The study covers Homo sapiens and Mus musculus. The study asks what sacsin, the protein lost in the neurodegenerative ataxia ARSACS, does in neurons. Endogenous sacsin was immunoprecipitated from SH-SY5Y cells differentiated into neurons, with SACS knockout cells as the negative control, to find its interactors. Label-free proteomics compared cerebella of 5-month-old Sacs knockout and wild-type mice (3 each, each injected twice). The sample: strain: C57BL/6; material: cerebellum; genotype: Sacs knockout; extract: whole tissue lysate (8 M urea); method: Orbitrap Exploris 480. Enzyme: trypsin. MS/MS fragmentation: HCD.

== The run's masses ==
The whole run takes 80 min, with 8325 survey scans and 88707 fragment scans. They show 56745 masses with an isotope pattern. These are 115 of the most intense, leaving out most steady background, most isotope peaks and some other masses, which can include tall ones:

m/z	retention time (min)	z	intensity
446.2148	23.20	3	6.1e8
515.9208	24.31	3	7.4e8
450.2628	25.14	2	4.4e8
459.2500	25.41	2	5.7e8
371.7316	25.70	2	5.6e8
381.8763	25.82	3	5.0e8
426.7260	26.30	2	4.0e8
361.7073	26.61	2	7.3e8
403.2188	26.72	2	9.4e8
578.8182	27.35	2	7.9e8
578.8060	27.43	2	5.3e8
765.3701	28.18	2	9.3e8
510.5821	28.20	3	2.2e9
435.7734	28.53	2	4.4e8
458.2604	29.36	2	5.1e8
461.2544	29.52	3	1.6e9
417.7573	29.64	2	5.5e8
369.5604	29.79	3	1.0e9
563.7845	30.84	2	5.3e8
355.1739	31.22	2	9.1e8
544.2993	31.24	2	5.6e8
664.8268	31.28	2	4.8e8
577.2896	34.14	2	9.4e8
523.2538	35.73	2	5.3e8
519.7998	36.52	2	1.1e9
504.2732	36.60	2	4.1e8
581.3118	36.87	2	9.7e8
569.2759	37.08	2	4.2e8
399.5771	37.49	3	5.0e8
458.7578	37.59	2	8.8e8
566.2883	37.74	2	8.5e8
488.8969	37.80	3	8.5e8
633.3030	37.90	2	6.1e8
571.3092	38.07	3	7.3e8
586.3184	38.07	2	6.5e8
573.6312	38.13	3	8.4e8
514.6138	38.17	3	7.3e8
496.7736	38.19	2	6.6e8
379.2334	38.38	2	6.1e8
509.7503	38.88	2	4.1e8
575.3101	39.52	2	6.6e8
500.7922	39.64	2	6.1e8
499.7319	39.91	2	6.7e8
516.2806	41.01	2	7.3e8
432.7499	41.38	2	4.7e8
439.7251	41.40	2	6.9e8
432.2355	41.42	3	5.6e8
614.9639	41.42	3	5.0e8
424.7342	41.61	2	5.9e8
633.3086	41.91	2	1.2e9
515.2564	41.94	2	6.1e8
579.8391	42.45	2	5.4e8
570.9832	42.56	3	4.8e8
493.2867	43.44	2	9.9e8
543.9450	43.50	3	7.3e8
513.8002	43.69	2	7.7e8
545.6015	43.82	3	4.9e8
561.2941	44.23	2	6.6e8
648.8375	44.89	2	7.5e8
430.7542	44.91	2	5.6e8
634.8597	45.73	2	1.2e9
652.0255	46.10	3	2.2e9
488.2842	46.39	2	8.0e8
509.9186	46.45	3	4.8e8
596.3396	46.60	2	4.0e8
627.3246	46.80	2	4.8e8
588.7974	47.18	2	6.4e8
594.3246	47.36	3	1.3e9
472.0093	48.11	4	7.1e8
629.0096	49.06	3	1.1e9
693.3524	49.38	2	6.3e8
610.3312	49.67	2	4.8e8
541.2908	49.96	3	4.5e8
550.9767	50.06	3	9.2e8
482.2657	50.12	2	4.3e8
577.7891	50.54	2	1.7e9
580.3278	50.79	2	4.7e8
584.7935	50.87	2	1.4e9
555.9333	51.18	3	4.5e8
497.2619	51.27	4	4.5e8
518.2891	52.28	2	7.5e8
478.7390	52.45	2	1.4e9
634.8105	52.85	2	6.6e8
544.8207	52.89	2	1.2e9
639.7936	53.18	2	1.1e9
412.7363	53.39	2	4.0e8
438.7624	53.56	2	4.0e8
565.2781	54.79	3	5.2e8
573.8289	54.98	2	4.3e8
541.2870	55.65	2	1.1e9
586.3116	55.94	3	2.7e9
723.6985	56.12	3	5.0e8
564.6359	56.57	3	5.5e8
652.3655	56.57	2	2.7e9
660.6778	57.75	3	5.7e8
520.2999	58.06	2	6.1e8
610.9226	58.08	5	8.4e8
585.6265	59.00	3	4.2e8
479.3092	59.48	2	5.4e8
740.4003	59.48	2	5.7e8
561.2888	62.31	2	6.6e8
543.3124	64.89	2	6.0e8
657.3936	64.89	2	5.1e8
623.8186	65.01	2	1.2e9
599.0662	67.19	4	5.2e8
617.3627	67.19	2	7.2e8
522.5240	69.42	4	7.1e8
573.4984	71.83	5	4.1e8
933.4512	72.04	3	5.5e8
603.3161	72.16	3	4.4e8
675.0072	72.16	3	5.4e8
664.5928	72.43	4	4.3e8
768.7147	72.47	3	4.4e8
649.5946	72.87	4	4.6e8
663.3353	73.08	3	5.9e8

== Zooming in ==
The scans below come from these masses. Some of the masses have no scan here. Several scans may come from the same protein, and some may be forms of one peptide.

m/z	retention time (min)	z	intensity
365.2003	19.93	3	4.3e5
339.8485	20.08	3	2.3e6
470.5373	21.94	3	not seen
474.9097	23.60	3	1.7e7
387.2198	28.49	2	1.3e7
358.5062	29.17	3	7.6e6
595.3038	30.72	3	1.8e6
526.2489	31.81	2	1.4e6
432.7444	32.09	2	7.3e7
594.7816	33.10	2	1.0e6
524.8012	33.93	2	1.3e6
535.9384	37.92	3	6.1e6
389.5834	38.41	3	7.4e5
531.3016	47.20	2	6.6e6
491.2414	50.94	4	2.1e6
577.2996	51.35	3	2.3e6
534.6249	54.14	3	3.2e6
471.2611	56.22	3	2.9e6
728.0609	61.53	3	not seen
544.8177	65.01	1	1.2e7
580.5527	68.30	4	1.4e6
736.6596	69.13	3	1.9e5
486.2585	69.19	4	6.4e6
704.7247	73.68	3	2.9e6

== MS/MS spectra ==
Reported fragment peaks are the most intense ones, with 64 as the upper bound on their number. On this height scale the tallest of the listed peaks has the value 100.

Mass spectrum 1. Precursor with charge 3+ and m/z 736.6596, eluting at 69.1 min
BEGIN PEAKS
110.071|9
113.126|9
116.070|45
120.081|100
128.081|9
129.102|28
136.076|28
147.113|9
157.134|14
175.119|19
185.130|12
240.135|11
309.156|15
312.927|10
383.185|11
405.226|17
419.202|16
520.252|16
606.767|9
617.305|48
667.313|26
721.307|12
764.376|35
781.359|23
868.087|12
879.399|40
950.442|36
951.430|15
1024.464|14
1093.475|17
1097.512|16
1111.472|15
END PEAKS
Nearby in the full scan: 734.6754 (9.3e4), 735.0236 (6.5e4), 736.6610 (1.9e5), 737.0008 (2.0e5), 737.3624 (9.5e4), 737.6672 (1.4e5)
Peptide candidates:
1) RDFTFNQDSFADFPDMVR (high, 90%)
Fragment matches:
| m/z | ion |
|---|---|
| 120.081 | Imm-F |
| 617.305 | y5 |
| 879.399 | y7 |
| 950.442 | y8 |
| 764.376 | y6 |
| 667.313 | b5 |
| 781.359 | b6 |
| 175.119 | y1 |
| 405.226 | y3 |
| 1093.475 | b9-18 |
| 520.252 | b4 |
| 1097.512 | y9 |
| 419.202 | b3 |
| 309.156 | y5^2+ |
| 1111.472 | b9 |
| 1024.464 | b8 |

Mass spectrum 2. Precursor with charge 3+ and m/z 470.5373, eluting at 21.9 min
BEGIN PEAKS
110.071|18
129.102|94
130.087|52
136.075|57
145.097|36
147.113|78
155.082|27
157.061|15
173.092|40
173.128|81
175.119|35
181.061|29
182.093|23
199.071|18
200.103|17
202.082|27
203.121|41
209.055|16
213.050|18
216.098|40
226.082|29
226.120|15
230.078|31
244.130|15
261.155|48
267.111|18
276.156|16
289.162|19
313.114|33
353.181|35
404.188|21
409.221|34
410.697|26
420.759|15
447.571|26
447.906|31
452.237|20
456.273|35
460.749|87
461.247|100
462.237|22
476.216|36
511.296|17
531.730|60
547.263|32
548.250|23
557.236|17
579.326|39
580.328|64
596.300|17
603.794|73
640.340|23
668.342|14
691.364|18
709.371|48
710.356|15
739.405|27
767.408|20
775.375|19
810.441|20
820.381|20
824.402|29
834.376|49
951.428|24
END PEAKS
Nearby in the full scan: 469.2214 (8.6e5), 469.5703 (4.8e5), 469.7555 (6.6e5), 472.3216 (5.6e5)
Peptide candidates:
1) ENSQMDDKWEK (very high, 99%)
Fragment matches:
| m/z | ion |
|---|---|
| 129.102 | y1-18 |
| 147.113 | y1 |
| 531.730 | y8-17^2+ |
| 130.087 | y1-17 |
| 216.098 | a2 |
| 476.216 | y7^2+ |
| 353.181 | y5^2+ |
| 313.114 | b3-18 |
| 226.082 | b2-18 |
| 410.697 | y6^2+ |
| 951.428 | y7 |
| 462.237 | y3 |
| 820.381 | y6 |
| 276.156 | y2 |

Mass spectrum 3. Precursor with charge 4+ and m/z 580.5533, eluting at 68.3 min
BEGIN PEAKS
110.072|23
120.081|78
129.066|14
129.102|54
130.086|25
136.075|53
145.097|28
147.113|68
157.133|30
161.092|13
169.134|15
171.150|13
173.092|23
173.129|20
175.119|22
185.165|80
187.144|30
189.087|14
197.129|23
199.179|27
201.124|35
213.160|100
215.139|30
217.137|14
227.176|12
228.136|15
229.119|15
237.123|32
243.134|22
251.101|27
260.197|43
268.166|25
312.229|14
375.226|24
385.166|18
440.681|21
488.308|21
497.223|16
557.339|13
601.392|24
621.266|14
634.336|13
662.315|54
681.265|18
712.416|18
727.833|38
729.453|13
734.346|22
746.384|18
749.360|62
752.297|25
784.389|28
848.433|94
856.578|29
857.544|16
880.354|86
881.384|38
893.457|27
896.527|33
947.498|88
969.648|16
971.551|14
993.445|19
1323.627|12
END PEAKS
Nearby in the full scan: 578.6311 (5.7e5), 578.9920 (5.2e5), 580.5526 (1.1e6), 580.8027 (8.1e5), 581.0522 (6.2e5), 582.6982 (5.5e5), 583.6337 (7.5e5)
Peptide candidates:
1) NGGHEADAQILELNQQLLDLK (very high, 99%)
Fragment matches:
| m/z | ion |
|---|---|
| 880.354 | b9 |
| 147.113 | y1 |
| 129.102 | y1-18 |
| 260.197 | y2 |
| 130.086 | y1-17 |
| 752.297 | b8 |
| 601.392 | y5 |
| 375.226 | y3 |
| 110.072 | Imm-H |
| 440.681 | b9^2+ |
| 488.308 | y4 |
| 993.445 | b10 |
| 712.416 | y6-17 |
| 681.265 | b7 |
| 497.223 | b10^2+ |
| 971.551 | y8 |
| 729.453 | y6 |

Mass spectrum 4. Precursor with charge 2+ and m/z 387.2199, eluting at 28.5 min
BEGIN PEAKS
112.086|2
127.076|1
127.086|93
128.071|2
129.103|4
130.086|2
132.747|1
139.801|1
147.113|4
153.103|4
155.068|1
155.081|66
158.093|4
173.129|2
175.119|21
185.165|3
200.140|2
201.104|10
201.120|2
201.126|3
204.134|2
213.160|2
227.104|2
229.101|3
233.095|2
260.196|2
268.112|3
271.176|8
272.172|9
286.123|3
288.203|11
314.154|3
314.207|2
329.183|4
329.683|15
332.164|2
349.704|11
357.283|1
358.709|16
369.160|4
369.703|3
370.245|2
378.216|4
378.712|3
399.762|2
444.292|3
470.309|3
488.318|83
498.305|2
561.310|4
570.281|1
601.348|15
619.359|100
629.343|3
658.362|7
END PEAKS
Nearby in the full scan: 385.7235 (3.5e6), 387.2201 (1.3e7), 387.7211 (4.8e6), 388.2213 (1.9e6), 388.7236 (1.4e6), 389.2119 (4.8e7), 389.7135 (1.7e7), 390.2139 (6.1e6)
Peptide candidates:
1) GPMTVLR (very high, 98%)
Fragment matches:
| m/z | ion |
|---|---|
| 619.359 | y5 |
| 127.086 | a2 |
| 488.318 | y4 |
| 155.081 | b2 |
| 175.119 | y1 |
| 358.709 | y6^2+ |
| 601.348 | y5-18 |
| 288.203 | y2 |
| 349.704 | y6-18^2+ |
| 201.104 | internal PM-28 |
| 271.176 | y2-17 |
| 158.093 | y1-17 |
| 378.216 | precursor-18^2+ |
| 369.160 | b4-18 |
| 470.309 | y4-18 |
| 185.165 | internal VL-28 |
| 268.112 | b3-18 |
| 286.123 | b3 |
| 229.101 | internal PM |
| 314.154 | internal MTV-18 |
| 233.095 | internal MT |
| 370.245 | y3-17 |
| 332.164 | internal MTV |
| 314.207 | internal TVL |
| 112.086 | Imm-R-17 |
| 213.160 | internal VL |

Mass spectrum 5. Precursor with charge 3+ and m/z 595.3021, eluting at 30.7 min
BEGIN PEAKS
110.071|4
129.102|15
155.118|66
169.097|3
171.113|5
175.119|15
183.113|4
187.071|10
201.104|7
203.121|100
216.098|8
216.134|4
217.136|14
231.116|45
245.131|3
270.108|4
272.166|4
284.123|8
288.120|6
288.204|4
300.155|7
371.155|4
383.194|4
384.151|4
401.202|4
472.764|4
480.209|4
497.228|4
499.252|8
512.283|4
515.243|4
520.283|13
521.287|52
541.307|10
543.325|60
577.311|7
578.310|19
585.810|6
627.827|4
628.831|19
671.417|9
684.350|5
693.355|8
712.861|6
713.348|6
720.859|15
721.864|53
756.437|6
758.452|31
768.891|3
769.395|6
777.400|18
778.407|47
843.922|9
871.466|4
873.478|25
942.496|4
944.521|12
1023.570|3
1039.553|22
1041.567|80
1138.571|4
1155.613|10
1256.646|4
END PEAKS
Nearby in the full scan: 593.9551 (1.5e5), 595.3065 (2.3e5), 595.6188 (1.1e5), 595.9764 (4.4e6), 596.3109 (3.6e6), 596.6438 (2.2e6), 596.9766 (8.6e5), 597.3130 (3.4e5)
Peptide candidates: unassigned

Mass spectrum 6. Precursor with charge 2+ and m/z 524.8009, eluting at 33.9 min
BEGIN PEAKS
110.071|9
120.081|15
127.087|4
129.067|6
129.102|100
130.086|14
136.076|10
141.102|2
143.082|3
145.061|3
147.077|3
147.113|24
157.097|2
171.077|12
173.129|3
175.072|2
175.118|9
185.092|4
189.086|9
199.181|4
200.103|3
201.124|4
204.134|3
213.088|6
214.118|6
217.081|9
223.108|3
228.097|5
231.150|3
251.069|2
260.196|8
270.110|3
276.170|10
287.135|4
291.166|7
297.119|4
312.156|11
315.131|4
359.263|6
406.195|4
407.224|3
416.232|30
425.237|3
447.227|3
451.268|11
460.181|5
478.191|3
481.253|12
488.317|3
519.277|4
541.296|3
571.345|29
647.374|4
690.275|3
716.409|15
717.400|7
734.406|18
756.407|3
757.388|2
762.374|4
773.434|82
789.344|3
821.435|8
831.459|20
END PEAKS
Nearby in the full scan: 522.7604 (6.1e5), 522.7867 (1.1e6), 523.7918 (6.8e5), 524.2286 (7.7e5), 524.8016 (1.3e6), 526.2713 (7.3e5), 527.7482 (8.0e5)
Peptide candidates:
1) FKGPMTVLR (very high, 99%)
Fragment matches:
| m/z | ion |
|---|---|
| 773.434 | y7 |
| 716.409 | y6 |
| 120.081 | Imm-F |
| 451.268 | y8^2+ |
| 276.170 | b2 |
| 175.118 | y1 |
| 756.407 | y7-17 |
| 488.317 | y4 |

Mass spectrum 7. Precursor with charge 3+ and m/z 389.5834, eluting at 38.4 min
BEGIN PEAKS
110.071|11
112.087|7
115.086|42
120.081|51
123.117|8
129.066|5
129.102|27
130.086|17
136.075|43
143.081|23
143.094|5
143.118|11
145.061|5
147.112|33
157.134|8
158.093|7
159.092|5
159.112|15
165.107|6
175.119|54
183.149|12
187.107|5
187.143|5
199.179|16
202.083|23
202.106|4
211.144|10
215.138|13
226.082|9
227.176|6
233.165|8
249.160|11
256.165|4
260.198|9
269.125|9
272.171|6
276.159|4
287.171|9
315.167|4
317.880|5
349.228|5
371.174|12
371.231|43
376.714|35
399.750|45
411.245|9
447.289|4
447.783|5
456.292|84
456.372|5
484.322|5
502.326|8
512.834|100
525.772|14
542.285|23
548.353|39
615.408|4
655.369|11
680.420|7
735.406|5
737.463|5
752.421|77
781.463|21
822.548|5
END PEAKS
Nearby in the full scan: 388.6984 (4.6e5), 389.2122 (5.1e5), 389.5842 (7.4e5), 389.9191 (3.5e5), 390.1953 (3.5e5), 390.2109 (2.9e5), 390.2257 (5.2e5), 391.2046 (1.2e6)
Peptide candidates:
1) AALLTGRLPVR (very high, 99%)
Fragment matches:
| m/z | ion |
|---|---|
| 512.834 | y9^2+ |
| 456.292 | y8^2+ |
| 175.119 | y1 |
| 399.750 | y7^2+ |
| 115.086 | a2 |
| 548.353 | y10^2+ |
| 143.081 | b2 |
| 781.463 | y7-17 |
| 680.420 | y6-17 |
| 158.093 | y1-17 |
| 112.087 | Imm-R-17 |
| 349.228 | y6^2+ |
| 484.322 | y4 |
| 447.783 | y8-17^2+ |
| 256.165 | b3 |

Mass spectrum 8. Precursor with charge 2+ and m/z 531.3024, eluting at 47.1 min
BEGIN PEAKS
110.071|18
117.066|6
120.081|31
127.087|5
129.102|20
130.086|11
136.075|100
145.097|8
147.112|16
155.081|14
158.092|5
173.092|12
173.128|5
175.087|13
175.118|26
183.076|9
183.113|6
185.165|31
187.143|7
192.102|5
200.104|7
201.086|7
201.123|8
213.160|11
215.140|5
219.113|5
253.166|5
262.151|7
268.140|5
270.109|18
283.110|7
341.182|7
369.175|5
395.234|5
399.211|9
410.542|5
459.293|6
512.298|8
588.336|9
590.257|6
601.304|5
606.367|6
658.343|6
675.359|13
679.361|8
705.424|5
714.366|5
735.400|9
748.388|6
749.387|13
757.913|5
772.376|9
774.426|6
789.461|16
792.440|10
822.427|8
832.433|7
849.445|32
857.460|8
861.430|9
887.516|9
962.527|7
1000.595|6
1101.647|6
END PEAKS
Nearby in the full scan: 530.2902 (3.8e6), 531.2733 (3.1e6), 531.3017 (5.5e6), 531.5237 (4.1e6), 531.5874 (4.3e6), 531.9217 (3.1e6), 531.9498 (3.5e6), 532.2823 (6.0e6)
Peptide candidates:
1) VLNFEQAIK (very high, 99%)
Fragment matches:
| m/z | ion |
|---|---|
| 849.445 | y7 |
| 185.165 | a2 |
| 120.081 | Imm-F |
| 129.102 | y1-18 |
| 147.112 | y1 |
| 130.086 | y1-17 |
| 213.160 | b2 |
| 735.400 | y6 |
| 588.336 | y5 |
| 962.527 | y8 |
| 459.293 | y4 |

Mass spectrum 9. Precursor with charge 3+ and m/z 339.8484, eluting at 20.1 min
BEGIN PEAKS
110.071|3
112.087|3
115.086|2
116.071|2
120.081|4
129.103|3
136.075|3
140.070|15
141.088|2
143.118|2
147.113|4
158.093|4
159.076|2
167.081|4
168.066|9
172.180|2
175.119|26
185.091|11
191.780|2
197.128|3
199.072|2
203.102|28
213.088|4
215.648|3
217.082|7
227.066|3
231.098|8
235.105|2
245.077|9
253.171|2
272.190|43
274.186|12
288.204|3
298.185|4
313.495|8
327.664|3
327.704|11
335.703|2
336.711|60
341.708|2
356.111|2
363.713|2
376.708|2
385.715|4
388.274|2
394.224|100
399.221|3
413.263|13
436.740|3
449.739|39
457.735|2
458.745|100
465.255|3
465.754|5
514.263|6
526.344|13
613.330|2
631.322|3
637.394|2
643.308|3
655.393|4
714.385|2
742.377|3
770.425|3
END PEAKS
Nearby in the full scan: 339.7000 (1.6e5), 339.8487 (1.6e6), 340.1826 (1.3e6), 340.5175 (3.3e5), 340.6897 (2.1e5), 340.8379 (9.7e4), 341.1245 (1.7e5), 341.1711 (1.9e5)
Peptide candidates:
1) TEDELRVR (very high, 99%)
Fragment matches:
| m/z | ion |
|---|---|
| 458.745 | y7^2+ |
| 394.224 | y6^2+ |
| 336.711 | y5^2+ |
| 272.190 | y4^2+ |
| 449.739 | y7-18^2+ |
| 203.102 | a2 |
| 175.119 | y1 |
| 413.263 | y3-17 |
| 526.344 | y4-17 |
| 274.186 | y2 |
| 327.704 | y5-18^2+ |
| 245.077 | internal ED |
| 231.098 | b2 |
| 217.082 | internal ED-28 |
| 514.263 | internal DELR |
| 385.715 | y6-17^2+ |
| 158.093 | y1-17 |
| 213.088 | b2-18 |
| 655.393 | y5-17 |
| 215.648 | y3^2+ |
| 227.066 | internal ED-18 |
| 112.087 | Imm-R-17 |

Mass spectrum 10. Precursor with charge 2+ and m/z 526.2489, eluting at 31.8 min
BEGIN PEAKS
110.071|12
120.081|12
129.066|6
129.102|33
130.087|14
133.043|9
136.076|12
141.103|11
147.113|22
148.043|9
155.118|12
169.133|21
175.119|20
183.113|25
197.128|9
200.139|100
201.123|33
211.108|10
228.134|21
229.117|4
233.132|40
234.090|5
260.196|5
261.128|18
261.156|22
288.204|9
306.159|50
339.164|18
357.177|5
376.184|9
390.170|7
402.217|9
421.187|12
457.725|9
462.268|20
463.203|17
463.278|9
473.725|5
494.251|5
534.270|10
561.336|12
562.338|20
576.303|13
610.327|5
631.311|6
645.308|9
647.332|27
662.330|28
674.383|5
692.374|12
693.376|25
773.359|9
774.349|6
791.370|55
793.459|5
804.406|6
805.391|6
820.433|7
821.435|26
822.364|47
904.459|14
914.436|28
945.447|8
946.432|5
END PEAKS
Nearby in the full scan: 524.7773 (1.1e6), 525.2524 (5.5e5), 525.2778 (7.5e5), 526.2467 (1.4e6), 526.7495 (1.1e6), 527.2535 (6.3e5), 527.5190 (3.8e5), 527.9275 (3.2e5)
Peptide candidates:
1) M[+15.9949]LEQLDMR (very high, 99%)
Fragment matches:
| m/z | ion |
|---|---|
| 791.370 | y6 |
| 306.159 | y2 |
| 233.132 | a2 |
| 662.330 | y5 |
| 175.119 | y1 |
| 261.128 | b2 |
| 904.459 | y7 |
| 421.187 | y3 |
| 534.270 | y4 |
| 197.128 | b2-64 |
| 773.359 | y6-18 |
| 645.308 | y5-17 |
| 390.170 | b3 |
| 631.311 | b5 |
| 774.349 | y6-17 |
| 357.177 | internal QLD |
| 494.251 | precursor-64^2+ |

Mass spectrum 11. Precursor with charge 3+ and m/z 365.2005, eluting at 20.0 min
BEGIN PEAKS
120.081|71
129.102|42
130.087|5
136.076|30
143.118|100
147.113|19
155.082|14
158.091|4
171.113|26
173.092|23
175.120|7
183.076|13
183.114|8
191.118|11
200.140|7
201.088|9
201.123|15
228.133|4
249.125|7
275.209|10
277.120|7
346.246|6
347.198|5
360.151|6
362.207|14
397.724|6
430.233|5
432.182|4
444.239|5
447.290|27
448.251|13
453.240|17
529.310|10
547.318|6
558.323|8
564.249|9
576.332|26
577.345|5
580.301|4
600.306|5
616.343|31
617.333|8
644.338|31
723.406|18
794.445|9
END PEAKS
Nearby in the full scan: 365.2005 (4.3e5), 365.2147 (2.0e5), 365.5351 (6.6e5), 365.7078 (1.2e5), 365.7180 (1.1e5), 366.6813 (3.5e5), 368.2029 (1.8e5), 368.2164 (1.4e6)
Peptide candidates:
1) AVEAFETAKK (very high, 99%)
Fragment matches:
| m/z | ion |
|---|---|
| 143.118 | a2 |
| 120.081 | Imm-F |
| 129.102 | y1-18 |
| 447.290 | y4 |
| 171.113 | b2 |
| 576.332 | y5 |
| 173.092 | internal TA |
| 147.113 | y1 |
| 723.406 | y6 |
| 453.240 | y8-18^2+ |
| 155.082 | internal TA-18 |
| 362.207 | y6^2+ |
| 183.076 | internal EA-18 |
| 275.209 | y2 |
| 794.445 | y7 |
| 201.088 | internal EA |
| 558.323 | y5-18 |
| 277.120 | internal FE |
| 200.140 | internal AK |
| 249.125 | internal FE-28 |
| 397.724 | y7^2+ |
| 346.246 | y3 |
| 130.087 | y1-17 |
| 430.233 | internal ETAK |

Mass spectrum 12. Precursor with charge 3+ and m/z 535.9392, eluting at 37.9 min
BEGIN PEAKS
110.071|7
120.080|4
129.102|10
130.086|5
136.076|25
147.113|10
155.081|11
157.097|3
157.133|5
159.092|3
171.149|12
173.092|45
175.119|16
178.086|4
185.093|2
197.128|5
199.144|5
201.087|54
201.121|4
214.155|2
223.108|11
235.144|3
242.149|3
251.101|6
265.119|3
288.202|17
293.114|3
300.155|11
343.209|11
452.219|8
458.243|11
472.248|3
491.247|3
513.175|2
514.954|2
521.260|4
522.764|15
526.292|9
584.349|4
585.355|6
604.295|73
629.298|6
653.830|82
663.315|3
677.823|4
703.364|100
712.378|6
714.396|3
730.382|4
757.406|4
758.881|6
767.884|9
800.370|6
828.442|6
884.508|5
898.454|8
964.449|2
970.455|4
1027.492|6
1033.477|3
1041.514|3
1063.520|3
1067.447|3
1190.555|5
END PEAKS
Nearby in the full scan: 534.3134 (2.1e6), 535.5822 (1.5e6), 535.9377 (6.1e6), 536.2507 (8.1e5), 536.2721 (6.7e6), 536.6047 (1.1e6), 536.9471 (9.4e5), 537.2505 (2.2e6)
Peptide candidates:
1) AEVVYEWTREPAR (very high, 99%)
Fragment matches:
| m/z | ion |
|---|---|
| 703.364 | y11^2+ |
| 653.830 | y10^2+ |
| 604.295 | y9^2+ |
| 201.087 | b2 |
| 173.092 | a2 |
| 136.076 | Imm-Y |
| 175.119 | y1 |
| 522.764 | y8^2+ |
| 171.149 | internal VV-28 |
| 343.209 | y3 |
| 300.155 | b3 |
| 458.243 | y7^2+ |
| 767.884 | y12^2+ |
| 898.454 | y7-17 |
| 712.378 | y6-17 |
| 758.881 | y12-18^2+ |
| 1027.492 | y8-17 |
| 1190.555 | y9-17 |
| 199.144 | internal VV |
| 265.119 | internal YE-28 |
| 491.247 | internal EVVY |
| 159.092 | Imm-W |
| 293.114 | internal YE |
| 472.248 | y4 |

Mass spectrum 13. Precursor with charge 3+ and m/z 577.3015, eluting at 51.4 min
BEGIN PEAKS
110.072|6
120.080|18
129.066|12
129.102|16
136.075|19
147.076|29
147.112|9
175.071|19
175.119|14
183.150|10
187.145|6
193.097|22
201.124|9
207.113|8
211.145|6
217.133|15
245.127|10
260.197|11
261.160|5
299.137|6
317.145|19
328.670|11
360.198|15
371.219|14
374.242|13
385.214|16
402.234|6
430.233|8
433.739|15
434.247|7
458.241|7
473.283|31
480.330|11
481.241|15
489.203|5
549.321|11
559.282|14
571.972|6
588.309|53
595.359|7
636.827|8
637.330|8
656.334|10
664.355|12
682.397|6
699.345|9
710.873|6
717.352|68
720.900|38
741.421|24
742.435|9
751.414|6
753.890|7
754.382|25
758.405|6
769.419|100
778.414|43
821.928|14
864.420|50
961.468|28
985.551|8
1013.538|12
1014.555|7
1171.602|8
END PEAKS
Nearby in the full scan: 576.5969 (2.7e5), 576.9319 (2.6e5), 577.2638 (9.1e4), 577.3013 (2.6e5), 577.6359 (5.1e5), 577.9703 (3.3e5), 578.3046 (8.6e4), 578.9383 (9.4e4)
Peptide candidates:
1) SSDIRPLPFEDLNAR (very high, 99%)
Fragment matches:
| m/z | ion |
|---|---|
| 769.419 | b7 |
| 717.352 | y6 |
| 588.309 | y5 |
| 864.420 | y7 |
| 778.414 | y13^2+ |
| 720.900 | y12^2+ |
| 473.283 | y4 |
| 147.076 | a2 |
| 961.468 | y8 |
| 741.421 | a7 |
| 175.071 | b2 |
| 120.080 | Imm-F |
| 385.214 | b7^2+ |
| 217.133 | internal PF-28 |
| 481.241 | y8^2+ |
| 433.739 | b8^2+ |
| 360.198 | y3 |
| 559.282 | b5 |
| 175.119 | y1 |
| 821.928 | y14^2+ |
| 1013.538 | b9 |
| 664.355 | y11^2+ |
| 328.670 | b6^2+ |
| 480.330 | internal IRPL |
| 656.334 | b6 |
| 245.127 | internal PF |
| 183.150 | internal PL-28 |
| 699.345 | y6-18 |
| 1171.602 | y10 |
| 985.551 | a9 |
| 211.145 | internal PL |
| 751.414 | b7-18 |

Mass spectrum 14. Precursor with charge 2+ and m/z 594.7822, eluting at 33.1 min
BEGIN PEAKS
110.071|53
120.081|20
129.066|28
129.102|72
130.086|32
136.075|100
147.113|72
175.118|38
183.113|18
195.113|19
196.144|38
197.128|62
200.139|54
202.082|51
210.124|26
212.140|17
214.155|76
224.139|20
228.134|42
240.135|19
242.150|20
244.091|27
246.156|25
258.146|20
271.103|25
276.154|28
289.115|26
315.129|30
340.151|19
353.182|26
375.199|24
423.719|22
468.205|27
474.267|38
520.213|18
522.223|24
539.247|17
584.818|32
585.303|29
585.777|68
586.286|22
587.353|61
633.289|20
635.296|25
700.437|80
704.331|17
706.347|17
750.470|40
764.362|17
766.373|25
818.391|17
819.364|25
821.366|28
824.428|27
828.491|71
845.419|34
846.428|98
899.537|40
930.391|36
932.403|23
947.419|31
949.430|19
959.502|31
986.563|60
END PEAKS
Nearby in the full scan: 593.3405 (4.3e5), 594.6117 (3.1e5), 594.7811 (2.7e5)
Peptide candidates:
1) QIQDAIDM[+15.9949]E[-18.0106]K (moderate, 70%)
2) QIQDAID[-18.0106]M[+15.9949]EK (very low, 20%)
Localization is not certain.
Fragment matches for the leading candidate:
| m/z | ion |
|---|---|
| 214.155 | a2 |
| 129.102 | y1-18 |
| 147.113 | y1 |
| 585.777 | precursor-18^2+ |
| 930.391 | y8-17 |
| 130.086 | y1-17 |
| 947.419 | y8 |
| 315.129 | internal QDA |
| 468.205 | b4-17 |
| 353.182 | b3-17 |
| 766.373 | b7-18 |
| 819.364 | y7 |
| 224.139 | b2-18 |
| 633.289 | y5 |
| 258.146 | y2 |
| 242.150 | b2 |
| 240.135 | y2-18 |
| 520.213 | y4 |
| 704.331 | y6 |
| 539.247 | b5-17 |

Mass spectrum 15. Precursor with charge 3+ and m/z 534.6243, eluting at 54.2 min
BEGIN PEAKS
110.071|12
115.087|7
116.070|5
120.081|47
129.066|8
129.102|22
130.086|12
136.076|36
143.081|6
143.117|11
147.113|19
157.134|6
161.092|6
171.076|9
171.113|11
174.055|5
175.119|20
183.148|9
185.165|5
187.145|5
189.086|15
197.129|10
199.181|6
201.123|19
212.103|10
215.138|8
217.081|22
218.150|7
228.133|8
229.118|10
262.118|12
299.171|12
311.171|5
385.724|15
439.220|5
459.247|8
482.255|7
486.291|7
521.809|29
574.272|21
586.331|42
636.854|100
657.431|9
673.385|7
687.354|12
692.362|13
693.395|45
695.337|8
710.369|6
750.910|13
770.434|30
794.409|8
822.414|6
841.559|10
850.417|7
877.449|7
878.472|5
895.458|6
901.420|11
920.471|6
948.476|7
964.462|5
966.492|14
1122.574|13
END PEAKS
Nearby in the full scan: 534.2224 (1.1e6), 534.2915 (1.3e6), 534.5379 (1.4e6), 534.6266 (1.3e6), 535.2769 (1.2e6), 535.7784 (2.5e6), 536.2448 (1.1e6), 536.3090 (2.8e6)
Peptide candidates:
1) TDITEAALGALRQSR (very high, 99%)
Fragment matches:
| m/z | ion |
|---|---|
| 636.854 | y12^2+ |
| 693.395 | y13^2+ |
| 586.331 | y11^2+ |
| 521.809 | y10^2+ |
| 217.081 | b2 |
| 175.119 | y1 |
| 189.086 | a2 |
| 750.910 | y14^2+ |
| 486.291 | y9^2+ |

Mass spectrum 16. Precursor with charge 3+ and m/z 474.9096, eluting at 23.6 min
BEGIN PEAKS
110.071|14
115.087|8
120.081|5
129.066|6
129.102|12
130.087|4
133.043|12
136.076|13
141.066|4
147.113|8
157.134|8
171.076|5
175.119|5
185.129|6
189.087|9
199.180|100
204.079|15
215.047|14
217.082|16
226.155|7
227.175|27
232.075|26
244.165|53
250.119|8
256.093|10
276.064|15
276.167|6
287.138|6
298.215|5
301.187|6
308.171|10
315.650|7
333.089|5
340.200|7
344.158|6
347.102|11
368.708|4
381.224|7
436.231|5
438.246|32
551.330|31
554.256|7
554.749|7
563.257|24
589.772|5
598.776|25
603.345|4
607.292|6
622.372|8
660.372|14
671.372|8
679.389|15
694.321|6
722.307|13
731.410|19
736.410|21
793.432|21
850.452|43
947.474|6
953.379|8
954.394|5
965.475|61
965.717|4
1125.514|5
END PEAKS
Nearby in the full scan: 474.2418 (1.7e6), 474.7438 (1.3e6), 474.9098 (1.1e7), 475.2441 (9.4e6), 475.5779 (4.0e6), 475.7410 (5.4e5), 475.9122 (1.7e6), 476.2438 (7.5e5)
Peptide candidates:
1) IIAC[+57.0215]DGGGGALGHPK (very high, 99%)
Fragment matches:
| m/z | ion |
|---|---|
| 199.180 | a2 |
| 965.475 | y11 |
| 244.165 | y2 |
| 850.452 | y10 |
| 438.246 | y4 |
| 551.330 | y5 |
| 227.175 | b2 |
| 232.075 | internal AC[+57.0215] |
| 598.776 | y13^2+ |
| 563.257 | y12^2+ |
| 736.410 | y8 |
| 793.432 | y9 |
| 204.079 | internal AC[+57.0215]-28 |
| 276.064 | internal C[+57.0215]D |
| 679.389 | y7 |
| 110.071 | Imm-H |
| 133.043 | Imm-C(cam) |
| 129.102 | y1-18 |
| 347.102 | internal AC[+57.0215]D |
| 308.171 | internal LGH |
| 622.372 | y6 |
| 147.113 | y1 |
| 157.134 | internal IA-28 |
| 554.749 | y12-17^2+ |
| 226.155 | y2-18 |
| 554.256 | y12-18^2+ |
| 381.224 | y3 |
| 340.200 | y7^2+ |
| 947.474 | y11-18 |
| 185.129 | internal IA |
| 129.066 | internal GA |
| 276.167 | y5^2+ |
| 333.089 | internal C[+57.0215]DG |
| 589.772 | y13-18^2+ |
| 1125.514 | y12 |
| 298.215 | b3 |
| 368.708 | y8^2+ |
| 130.087 | y1-17 |

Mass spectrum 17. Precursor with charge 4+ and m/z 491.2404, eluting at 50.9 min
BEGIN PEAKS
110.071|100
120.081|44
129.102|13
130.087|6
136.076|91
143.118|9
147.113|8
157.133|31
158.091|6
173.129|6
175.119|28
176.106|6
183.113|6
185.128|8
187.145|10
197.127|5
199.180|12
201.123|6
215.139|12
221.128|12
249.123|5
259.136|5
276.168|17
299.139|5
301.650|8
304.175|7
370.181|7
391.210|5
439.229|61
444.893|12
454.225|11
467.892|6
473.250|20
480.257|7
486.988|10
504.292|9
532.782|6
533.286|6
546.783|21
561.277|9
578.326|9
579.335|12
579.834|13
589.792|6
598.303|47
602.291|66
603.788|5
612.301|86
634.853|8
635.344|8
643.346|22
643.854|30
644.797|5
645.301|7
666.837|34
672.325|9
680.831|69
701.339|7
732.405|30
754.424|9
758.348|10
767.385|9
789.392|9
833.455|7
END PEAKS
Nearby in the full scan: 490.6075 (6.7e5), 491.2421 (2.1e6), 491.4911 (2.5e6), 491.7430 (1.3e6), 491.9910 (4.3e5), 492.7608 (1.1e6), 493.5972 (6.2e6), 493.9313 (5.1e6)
Peptide candidates:
1) RFQELDRFMHYYTR (very high, 99%)
Fragment matches:
| m/z | ion |
|---|---|
| 110.071 | Imm-H |
| 136.076 | Imm-Y |
| 612.301 | b9^2+ |
| 680.831 | b10^2+ |
| 602.291 | y4 |
| 439.229 | y3 |
| 120.081 | Imm-F |
| 175.119 | y1 |
| 546.783 | b8^2+ |
| 473.250 | b7^2+ |
| 276.168 | y2 |
| 454.225 | b10^3+ |
| 486.988 | precursor-17^4+ |
| 672.325 | b10-17^2+ |
| 561.277 | b4 |
| 789.392 | b6 |
| 301.650 | y4^2+ |
| 370.181 | y5^2+ |
| 645.301 | y9^2+ 13C |
| 304.175 | b2 |
| 701.339 | y10^2+ |
| 467.892 | y10^3+ |
| 158.091 | y1-17 |
| 644.797 | y9^2+ |
| 603.788 | b9-17^2+ |
| 259.136 | y2-17 |

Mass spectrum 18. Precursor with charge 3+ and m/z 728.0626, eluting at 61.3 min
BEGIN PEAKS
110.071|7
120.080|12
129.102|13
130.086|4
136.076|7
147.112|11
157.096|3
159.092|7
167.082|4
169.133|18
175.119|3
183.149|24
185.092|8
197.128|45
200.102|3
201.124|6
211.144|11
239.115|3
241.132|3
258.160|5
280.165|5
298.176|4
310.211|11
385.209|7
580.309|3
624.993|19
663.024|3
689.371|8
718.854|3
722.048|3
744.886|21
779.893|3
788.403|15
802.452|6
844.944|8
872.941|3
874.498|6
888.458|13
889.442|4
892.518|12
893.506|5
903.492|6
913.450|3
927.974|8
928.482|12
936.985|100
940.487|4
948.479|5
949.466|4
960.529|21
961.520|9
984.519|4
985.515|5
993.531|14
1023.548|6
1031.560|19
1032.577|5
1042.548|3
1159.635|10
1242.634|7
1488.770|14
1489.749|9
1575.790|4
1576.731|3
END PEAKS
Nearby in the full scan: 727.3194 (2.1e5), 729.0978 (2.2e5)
Peptide candidates:
1) VPLPSLSPTMQAGTIARWEK (very high, 99%)
Fragment matches:
| m/z | ion |
|---|---|
| 936.985 | y17^2+ |
| 197.128 | b2 |
| 183.149 | internal PL-28 |
| 960.529 | y8 |
| 744.886 | y13^2+ |
| 1031.560 | y9 |
| 624.993 | y17^3+ |
| 169.133 | a2 |
| 788.403 | y14^2+ |
| 1488.770 | y13 |
| 993.531 | y18^2+ |
| 888.458 | y16^2+ |
| 129.102 | y1-18 |
| 892.518 | b9 |
| 928.482 | y17-17^2+ |
| 310.211 | b3 |
| 147.112 | y1 |
| 211.144 | internal PL |
| 1159.635 | y10 |
| 927.974 | y17-18^2+ |
| 689.371 | y5 |
| 844.944 | y15^2+ |
| 185.092 | internal PS |
| 385.209 | internal PSLS |
| 159.092 | Imm-W |
| 874.498 | b9-18 |
| 802.452 | y6 |
| 201.124 | internal SL |
| 1023.548 | b10 |
| 903.492 | y7 |
| 280.165 | internal LPS-18 |
| 984.519 | y18-18^2+ |
| 130.086 | y1-17 |
| 298.176 | internal LPS |
| 167.082 | internal PS-18 |
| 1575.790 | y14 |
| 157.096 | internal PS-28 |
| 580.309 | y10^2+ |
| 779.893 | y14-17^2+ |
| 722.048 | precursor-18^3+ |
| 200.102 | internal QA |

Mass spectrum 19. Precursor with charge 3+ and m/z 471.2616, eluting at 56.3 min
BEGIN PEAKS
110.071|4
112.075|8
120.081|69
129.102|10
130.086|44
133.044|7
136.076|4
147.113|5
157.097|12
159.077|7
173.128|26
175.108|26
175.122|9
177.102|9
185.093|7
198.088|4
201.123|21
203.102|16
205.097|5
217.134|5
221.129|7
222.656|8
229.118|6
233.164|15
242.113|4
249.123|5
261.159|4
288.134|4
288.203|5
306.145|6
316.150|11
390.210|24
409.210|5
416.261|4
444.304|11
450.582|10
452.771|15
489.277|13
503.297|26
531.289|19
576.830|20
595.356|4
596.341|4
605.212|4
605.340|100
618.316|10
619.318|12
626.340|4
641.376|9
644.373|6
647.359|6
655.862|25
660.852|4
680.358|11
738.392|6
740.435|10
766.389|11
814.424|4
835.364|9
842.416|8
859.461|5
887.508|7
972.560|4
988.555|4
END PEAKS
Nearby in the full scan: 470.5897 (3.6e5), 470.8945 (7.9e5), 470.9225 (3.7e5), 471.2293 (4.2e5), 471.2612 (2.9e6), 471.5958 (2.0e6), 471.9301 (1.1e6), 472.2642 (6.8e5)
Peptide candidates:
1) TTGFTFVVDRLR (very high, 99%)
Fragment matches:
| m/z | ion |
|---|---|
| 605.340 | y10^2+ |
| 120.081 | Imm-F |
| 503.297 | y8^2+ |
| 175.108 | a2 |
| 655.862 | y11^2+ |
| 576.830 | y9^2+ |
| 203.102 | b2 |
| 452.771 | y7^2+ |
| 444.304 | y3 |
| 740.435 | y6-17 |
| 175.122 | y1 |
| 641.376 | y5-17 |
| 177.102 | internal GF-28 |
| 222.656 | y3^2+ |
| 185.093 | b2-18 |
| 159.077 | internal TG |
| 221.129 | internal FT-28 |
| 887.508 | y7-17 |
| 306.145 | internal TGF |
| 647.359 | y11-17^2+ |
| 205.097 | internal GF |
| 288.203 | y2 |
| 249.123 | internal FT |
| 988.555 | y8-17 |
| 242.113 | b3-18 |
| 288.134 | internal TGF-18 |
| 596.341 | y10-18^2+ |

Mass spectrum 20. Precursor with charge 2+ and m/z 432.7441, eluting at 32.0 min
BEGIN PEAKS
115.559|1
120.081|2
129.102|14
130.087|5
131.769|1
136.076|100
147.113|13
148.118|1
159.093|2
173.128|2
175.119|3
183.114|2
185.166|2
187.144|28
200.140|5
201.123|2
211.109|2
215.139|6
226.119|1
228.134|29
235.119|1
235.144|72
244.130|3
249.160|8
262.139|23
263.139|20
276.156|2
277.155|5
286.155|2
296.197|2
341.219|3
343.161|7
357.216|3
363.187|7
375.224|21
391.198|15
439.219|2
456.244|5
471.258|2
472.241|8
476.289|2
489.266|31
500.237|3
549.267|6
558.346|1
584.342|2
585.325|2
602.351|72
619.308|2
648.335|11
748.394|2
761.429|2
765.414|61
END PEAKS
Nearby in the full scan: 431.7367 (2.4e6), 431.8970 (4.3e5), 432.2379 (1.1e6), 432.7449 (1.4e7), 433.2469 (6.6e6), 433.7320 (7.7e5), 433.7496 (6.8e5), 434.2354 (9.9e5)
Peptide candidates:
1) VYINLDK (very high, 98%)
Fragment matches:
| m/z | ion |
|---|---|
| 136.076 | Imm-Y |
| 235.144 | a2 |
| 602.351 | y5 |
| 765.414 | y6 |
| 489.266 | y4 |
| 228.134 | internal IN |
| 262.139 | y2 |
| 375.224 | y3 |
| 263.139 | b2 |
| 391.198 | internal YIN |
| 129.102 | y1-18 |
| 147.113 | y1 |
| 472.241 | y4-17 |
| 249.160 | internal YI-28 |
| 343.161 | internal NLD |
| 200.140 | internal IN-28 |
| 130.087 | y1-17 |
| 277.155 | internal YI |
| 456.244 | internal INLD |
| 341.219 | internal INL |
| 244.130 | y2-18 |
| 357.216 | y3-18 |
| 585.325 | y5-17 |
| 748.394 | y6-17 |
| 584.342 | y5-18 |
| 471.258 | y4-18 |
| 148.118 | y1 13C |

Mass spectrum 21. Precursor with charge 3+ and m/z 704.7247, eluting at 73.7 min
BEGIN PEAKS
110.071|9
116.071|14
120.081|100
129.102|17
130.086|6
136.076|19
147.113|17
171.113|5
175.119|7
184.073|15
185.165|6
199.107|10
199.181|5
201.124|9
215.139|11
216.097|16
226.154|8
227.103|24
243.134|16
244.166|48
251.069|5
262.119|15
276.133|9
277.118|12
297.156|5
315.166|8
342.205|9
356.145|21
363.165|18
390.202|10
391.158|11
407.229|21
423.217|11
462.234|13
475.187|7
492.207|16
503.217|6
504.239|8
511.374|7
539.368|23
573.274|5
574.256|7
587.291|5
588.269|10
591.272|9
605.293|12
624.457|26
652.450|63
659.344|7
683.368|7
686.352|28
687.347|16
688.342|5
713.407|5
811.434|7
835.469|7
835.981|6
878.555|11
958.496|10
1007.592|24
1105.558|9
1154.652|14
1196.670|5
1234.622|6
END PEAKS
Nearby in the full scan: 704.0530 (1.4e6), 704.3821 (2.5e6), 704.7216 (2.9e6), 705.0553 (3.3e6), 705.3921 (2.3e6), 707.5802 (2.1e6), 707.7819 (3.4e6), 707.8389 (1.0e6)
Peptide candidates: no reliable match

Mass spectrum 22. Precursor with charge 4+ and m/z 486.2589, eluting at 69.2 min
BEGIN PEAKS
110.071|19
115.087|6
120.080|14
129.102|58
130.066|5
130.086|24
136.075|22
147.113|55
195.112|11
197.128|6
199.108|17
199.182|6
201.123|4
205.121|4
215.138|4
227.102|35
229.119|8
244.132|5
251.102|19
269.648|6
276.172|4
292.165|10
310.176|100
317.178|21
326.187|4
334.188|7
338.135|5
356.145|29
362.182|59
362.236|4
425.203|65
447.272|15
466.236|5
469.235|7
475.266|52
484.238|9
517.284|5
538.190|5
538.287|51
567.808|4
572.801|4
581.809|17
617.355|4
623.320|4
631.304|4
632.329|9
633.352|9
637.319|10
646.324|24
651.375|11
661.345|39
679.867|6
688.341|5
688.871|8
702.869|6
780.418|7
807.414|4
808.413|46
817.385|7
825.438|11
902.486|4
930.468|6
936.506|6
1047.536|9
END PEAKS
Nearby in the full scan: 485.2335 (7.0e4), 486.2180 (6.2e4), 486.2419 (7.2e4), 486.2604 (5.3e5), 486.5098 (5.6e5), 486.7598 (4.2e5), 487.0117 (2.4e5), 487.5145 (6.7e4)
Peptide candidates:
1) [-18.0106]-EIHLWFKPEELIDYK (moderate, 70%)
Fragment matches:
| m/z | ion |
|---|---|
| 310.176 | y2 |
| 425.203 | y3 |
| 362.182 | b3 |
| 129.102 | y1-18 |
| 147.113 | y1 |
| 475.266 | b4 |
| 538.287 | y4 |
| 808.413 | b6 |
| 661.345 | b5 |
| 227.102 | internal PE |
| 356.145 | internal PEE |
| 646.324 | b10^2+ |
| 130.086 | y1-17 |
| 136.075 | Imm-Y |
| 110.071 | Imm-H |
| 581.809 | b9^2+ |
| 199.108 | internal PE-28 |
| 447.272 | a4 |
| 120.080 | Imm-F |
| 651.375 | y5 |
| 292.165 | y2-18 |
| 637.319 | b10-18^2+ |
| 484.238 | internal KPEE |
| 632.329 | y10-18^2+ |
| 633.352 | a5 |
| 229.119 | internal ID |
| 334.188 | a3 |
| 780.418 | y6 |
| 269.648 | y4^2+ |
| 702.869 | b11^2+ |
| 936.506 | b7 |
| 197.128 | a2 |
| 517.284 | b8^2+ |
| 338.135 | internal PEE-18 |
| 567.808 | y9^2+ |
| 201.123 | internal ID-28 |
| 276.172 | internal FK |
| 326.187 | y5^2+ |
| 572.801 | b9-18^2+ |

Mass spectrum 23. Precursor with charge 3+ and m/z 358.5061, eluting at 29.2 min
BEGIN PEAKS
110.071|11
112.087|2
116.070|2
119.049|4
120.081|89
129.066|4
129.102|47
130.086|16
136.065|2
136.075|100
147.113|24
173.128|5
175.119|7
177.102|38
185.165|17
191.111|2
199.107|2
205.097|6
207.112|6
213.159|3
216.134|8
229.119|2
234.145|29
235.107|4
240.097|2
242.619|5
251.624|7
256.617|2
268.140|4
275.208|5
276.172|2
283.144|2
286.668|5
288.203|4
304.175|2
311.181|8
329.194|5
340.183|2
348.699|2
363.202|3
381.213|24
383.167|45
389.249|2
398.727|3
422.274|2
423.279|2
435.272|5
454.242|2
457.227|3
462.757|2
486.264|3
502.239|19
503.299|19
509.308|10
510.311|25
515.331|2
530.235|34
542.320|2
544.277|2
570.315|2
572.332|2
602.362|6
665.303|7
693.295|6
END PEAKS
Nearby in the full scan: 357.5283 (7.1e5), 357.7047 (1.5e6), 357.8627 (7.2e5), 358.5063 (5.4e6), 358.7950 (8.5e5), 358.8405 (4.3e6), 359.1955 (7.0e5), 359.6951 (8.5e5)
Peptide candidates:
1) E[-18.0106]RDFYFSK (low, 60%)
2) ERD[-18.0106]FYFSK (very low, 30%)
Localization is not certain.
Fragment matches for the leading candidate:
| m/z | ion |
|---|---|
| 136.075 | Imm-Y |
| 120.081 | Imm-F |
| 129.102 | y1-18 |
| 383.167 | b3 |
| 530.235 | b4 |
| 234.145 | y2 |
| 147.113 | y1 |
| 381.213 | y3 |
| 502.239 | a4 |
| 130.086 | y1-17 |
| 216.134 | y2-18 |
| 665.303 | a5 |
| 207.112 | internal FS-28 |
| 693.295 | b5 |
| 268.140 | b2 |
| 235.107 | internal FS |
| 363.202 | y3-18 |
| 544.277 | y4 |
| 191.111 | y3^2+ |
| 256.617 | b4-18^2+ |
| 112.087 | Imm-R-17 |

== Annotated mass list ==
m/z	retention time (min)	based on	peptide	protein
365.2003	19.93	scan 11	AVEAFETAKK	Sord
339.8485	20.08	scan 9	TEDELRVR	Auh
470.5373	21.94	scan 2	ENSQMDDKWEK	Vps35
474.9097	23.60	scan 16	IIAC[+57.0215]DGGGGALGHPK	Ndufs6
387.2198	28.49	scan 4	GPMTVLR	Gabra1
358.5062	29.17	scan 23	E[-18.0106]RDFYFSK (site uncertain)	Mapre3
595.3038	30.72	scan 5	not assigned	-
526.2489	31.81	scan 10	M[+15.9949]LEQLDMR	Ddx39b (or a close relative)
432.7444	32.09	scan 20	VYINLDK	Ndufs6
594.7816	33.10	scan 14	QIQDAIDM[+15.9949]E[-18.0106]K (site uncertain)	Atp5pb
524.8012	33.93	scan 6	FKGPMTVLR	Gabra1
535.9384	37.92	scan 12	AEVVYEWTREPAR	Gabra1
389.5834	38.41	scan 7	AALLTGRLPVR	Arsa
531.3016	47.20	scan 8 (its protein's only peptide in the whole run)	VLNFEQAIK	Naa35 (rests on one peptide)
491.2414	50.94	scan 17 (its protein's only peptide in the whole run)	RFQELDRFMHYYTR	Ankib1 (rests on one peptide)
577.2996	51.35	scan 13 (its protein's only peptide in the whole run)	SSDIRPLPFEDLNAR	Spred1 (rests on one peptide)
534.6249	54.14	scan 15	TDITEAALGALRQSR	Fdxr
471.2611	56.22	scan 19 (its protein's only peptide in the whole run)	TTGFTFVVDRLR	Lclat1 (rests on one peptide)
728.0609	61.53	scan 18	VPLPSLSPTMQAGTIARWEK	Dlat
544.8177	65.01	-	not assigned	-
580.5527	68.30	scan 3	NGGHEADAQILELNQQLLDLK	Mapre3
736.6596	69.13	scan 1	RDFTFNQDSFADFPDMVR	Gaa
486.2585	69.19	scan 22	[-18.0106]-EIHLWFKPEELIDYK (uncertain)	a variant or close relative of Nme1, if the peptide is right
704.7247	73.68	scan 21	not assigned	-

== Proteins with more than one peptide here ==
- Scans 3 and 23: 2 peptides of Microtubule-associated protein RP/EB family member 3 (Mapre3, Q6PER3). These scans cover residues 193-213 and 222-229 of its 281 residues.
- Scans 4, 6 and 12: 3 peptides of Gamma-aminobutyric acid receptor subunit alpha-1 (Gabra1, P62812). These scans cover residues 103-111 and 191-203 of its 455 residues.
- Scans 16 and 20: 2 peptides of NADH dehydrogenase [ubiquinone] iron-sulfur protein 6, mitochondrial (Ndufs6, P52503). These scans cover residues 76-97 of its 116 residues.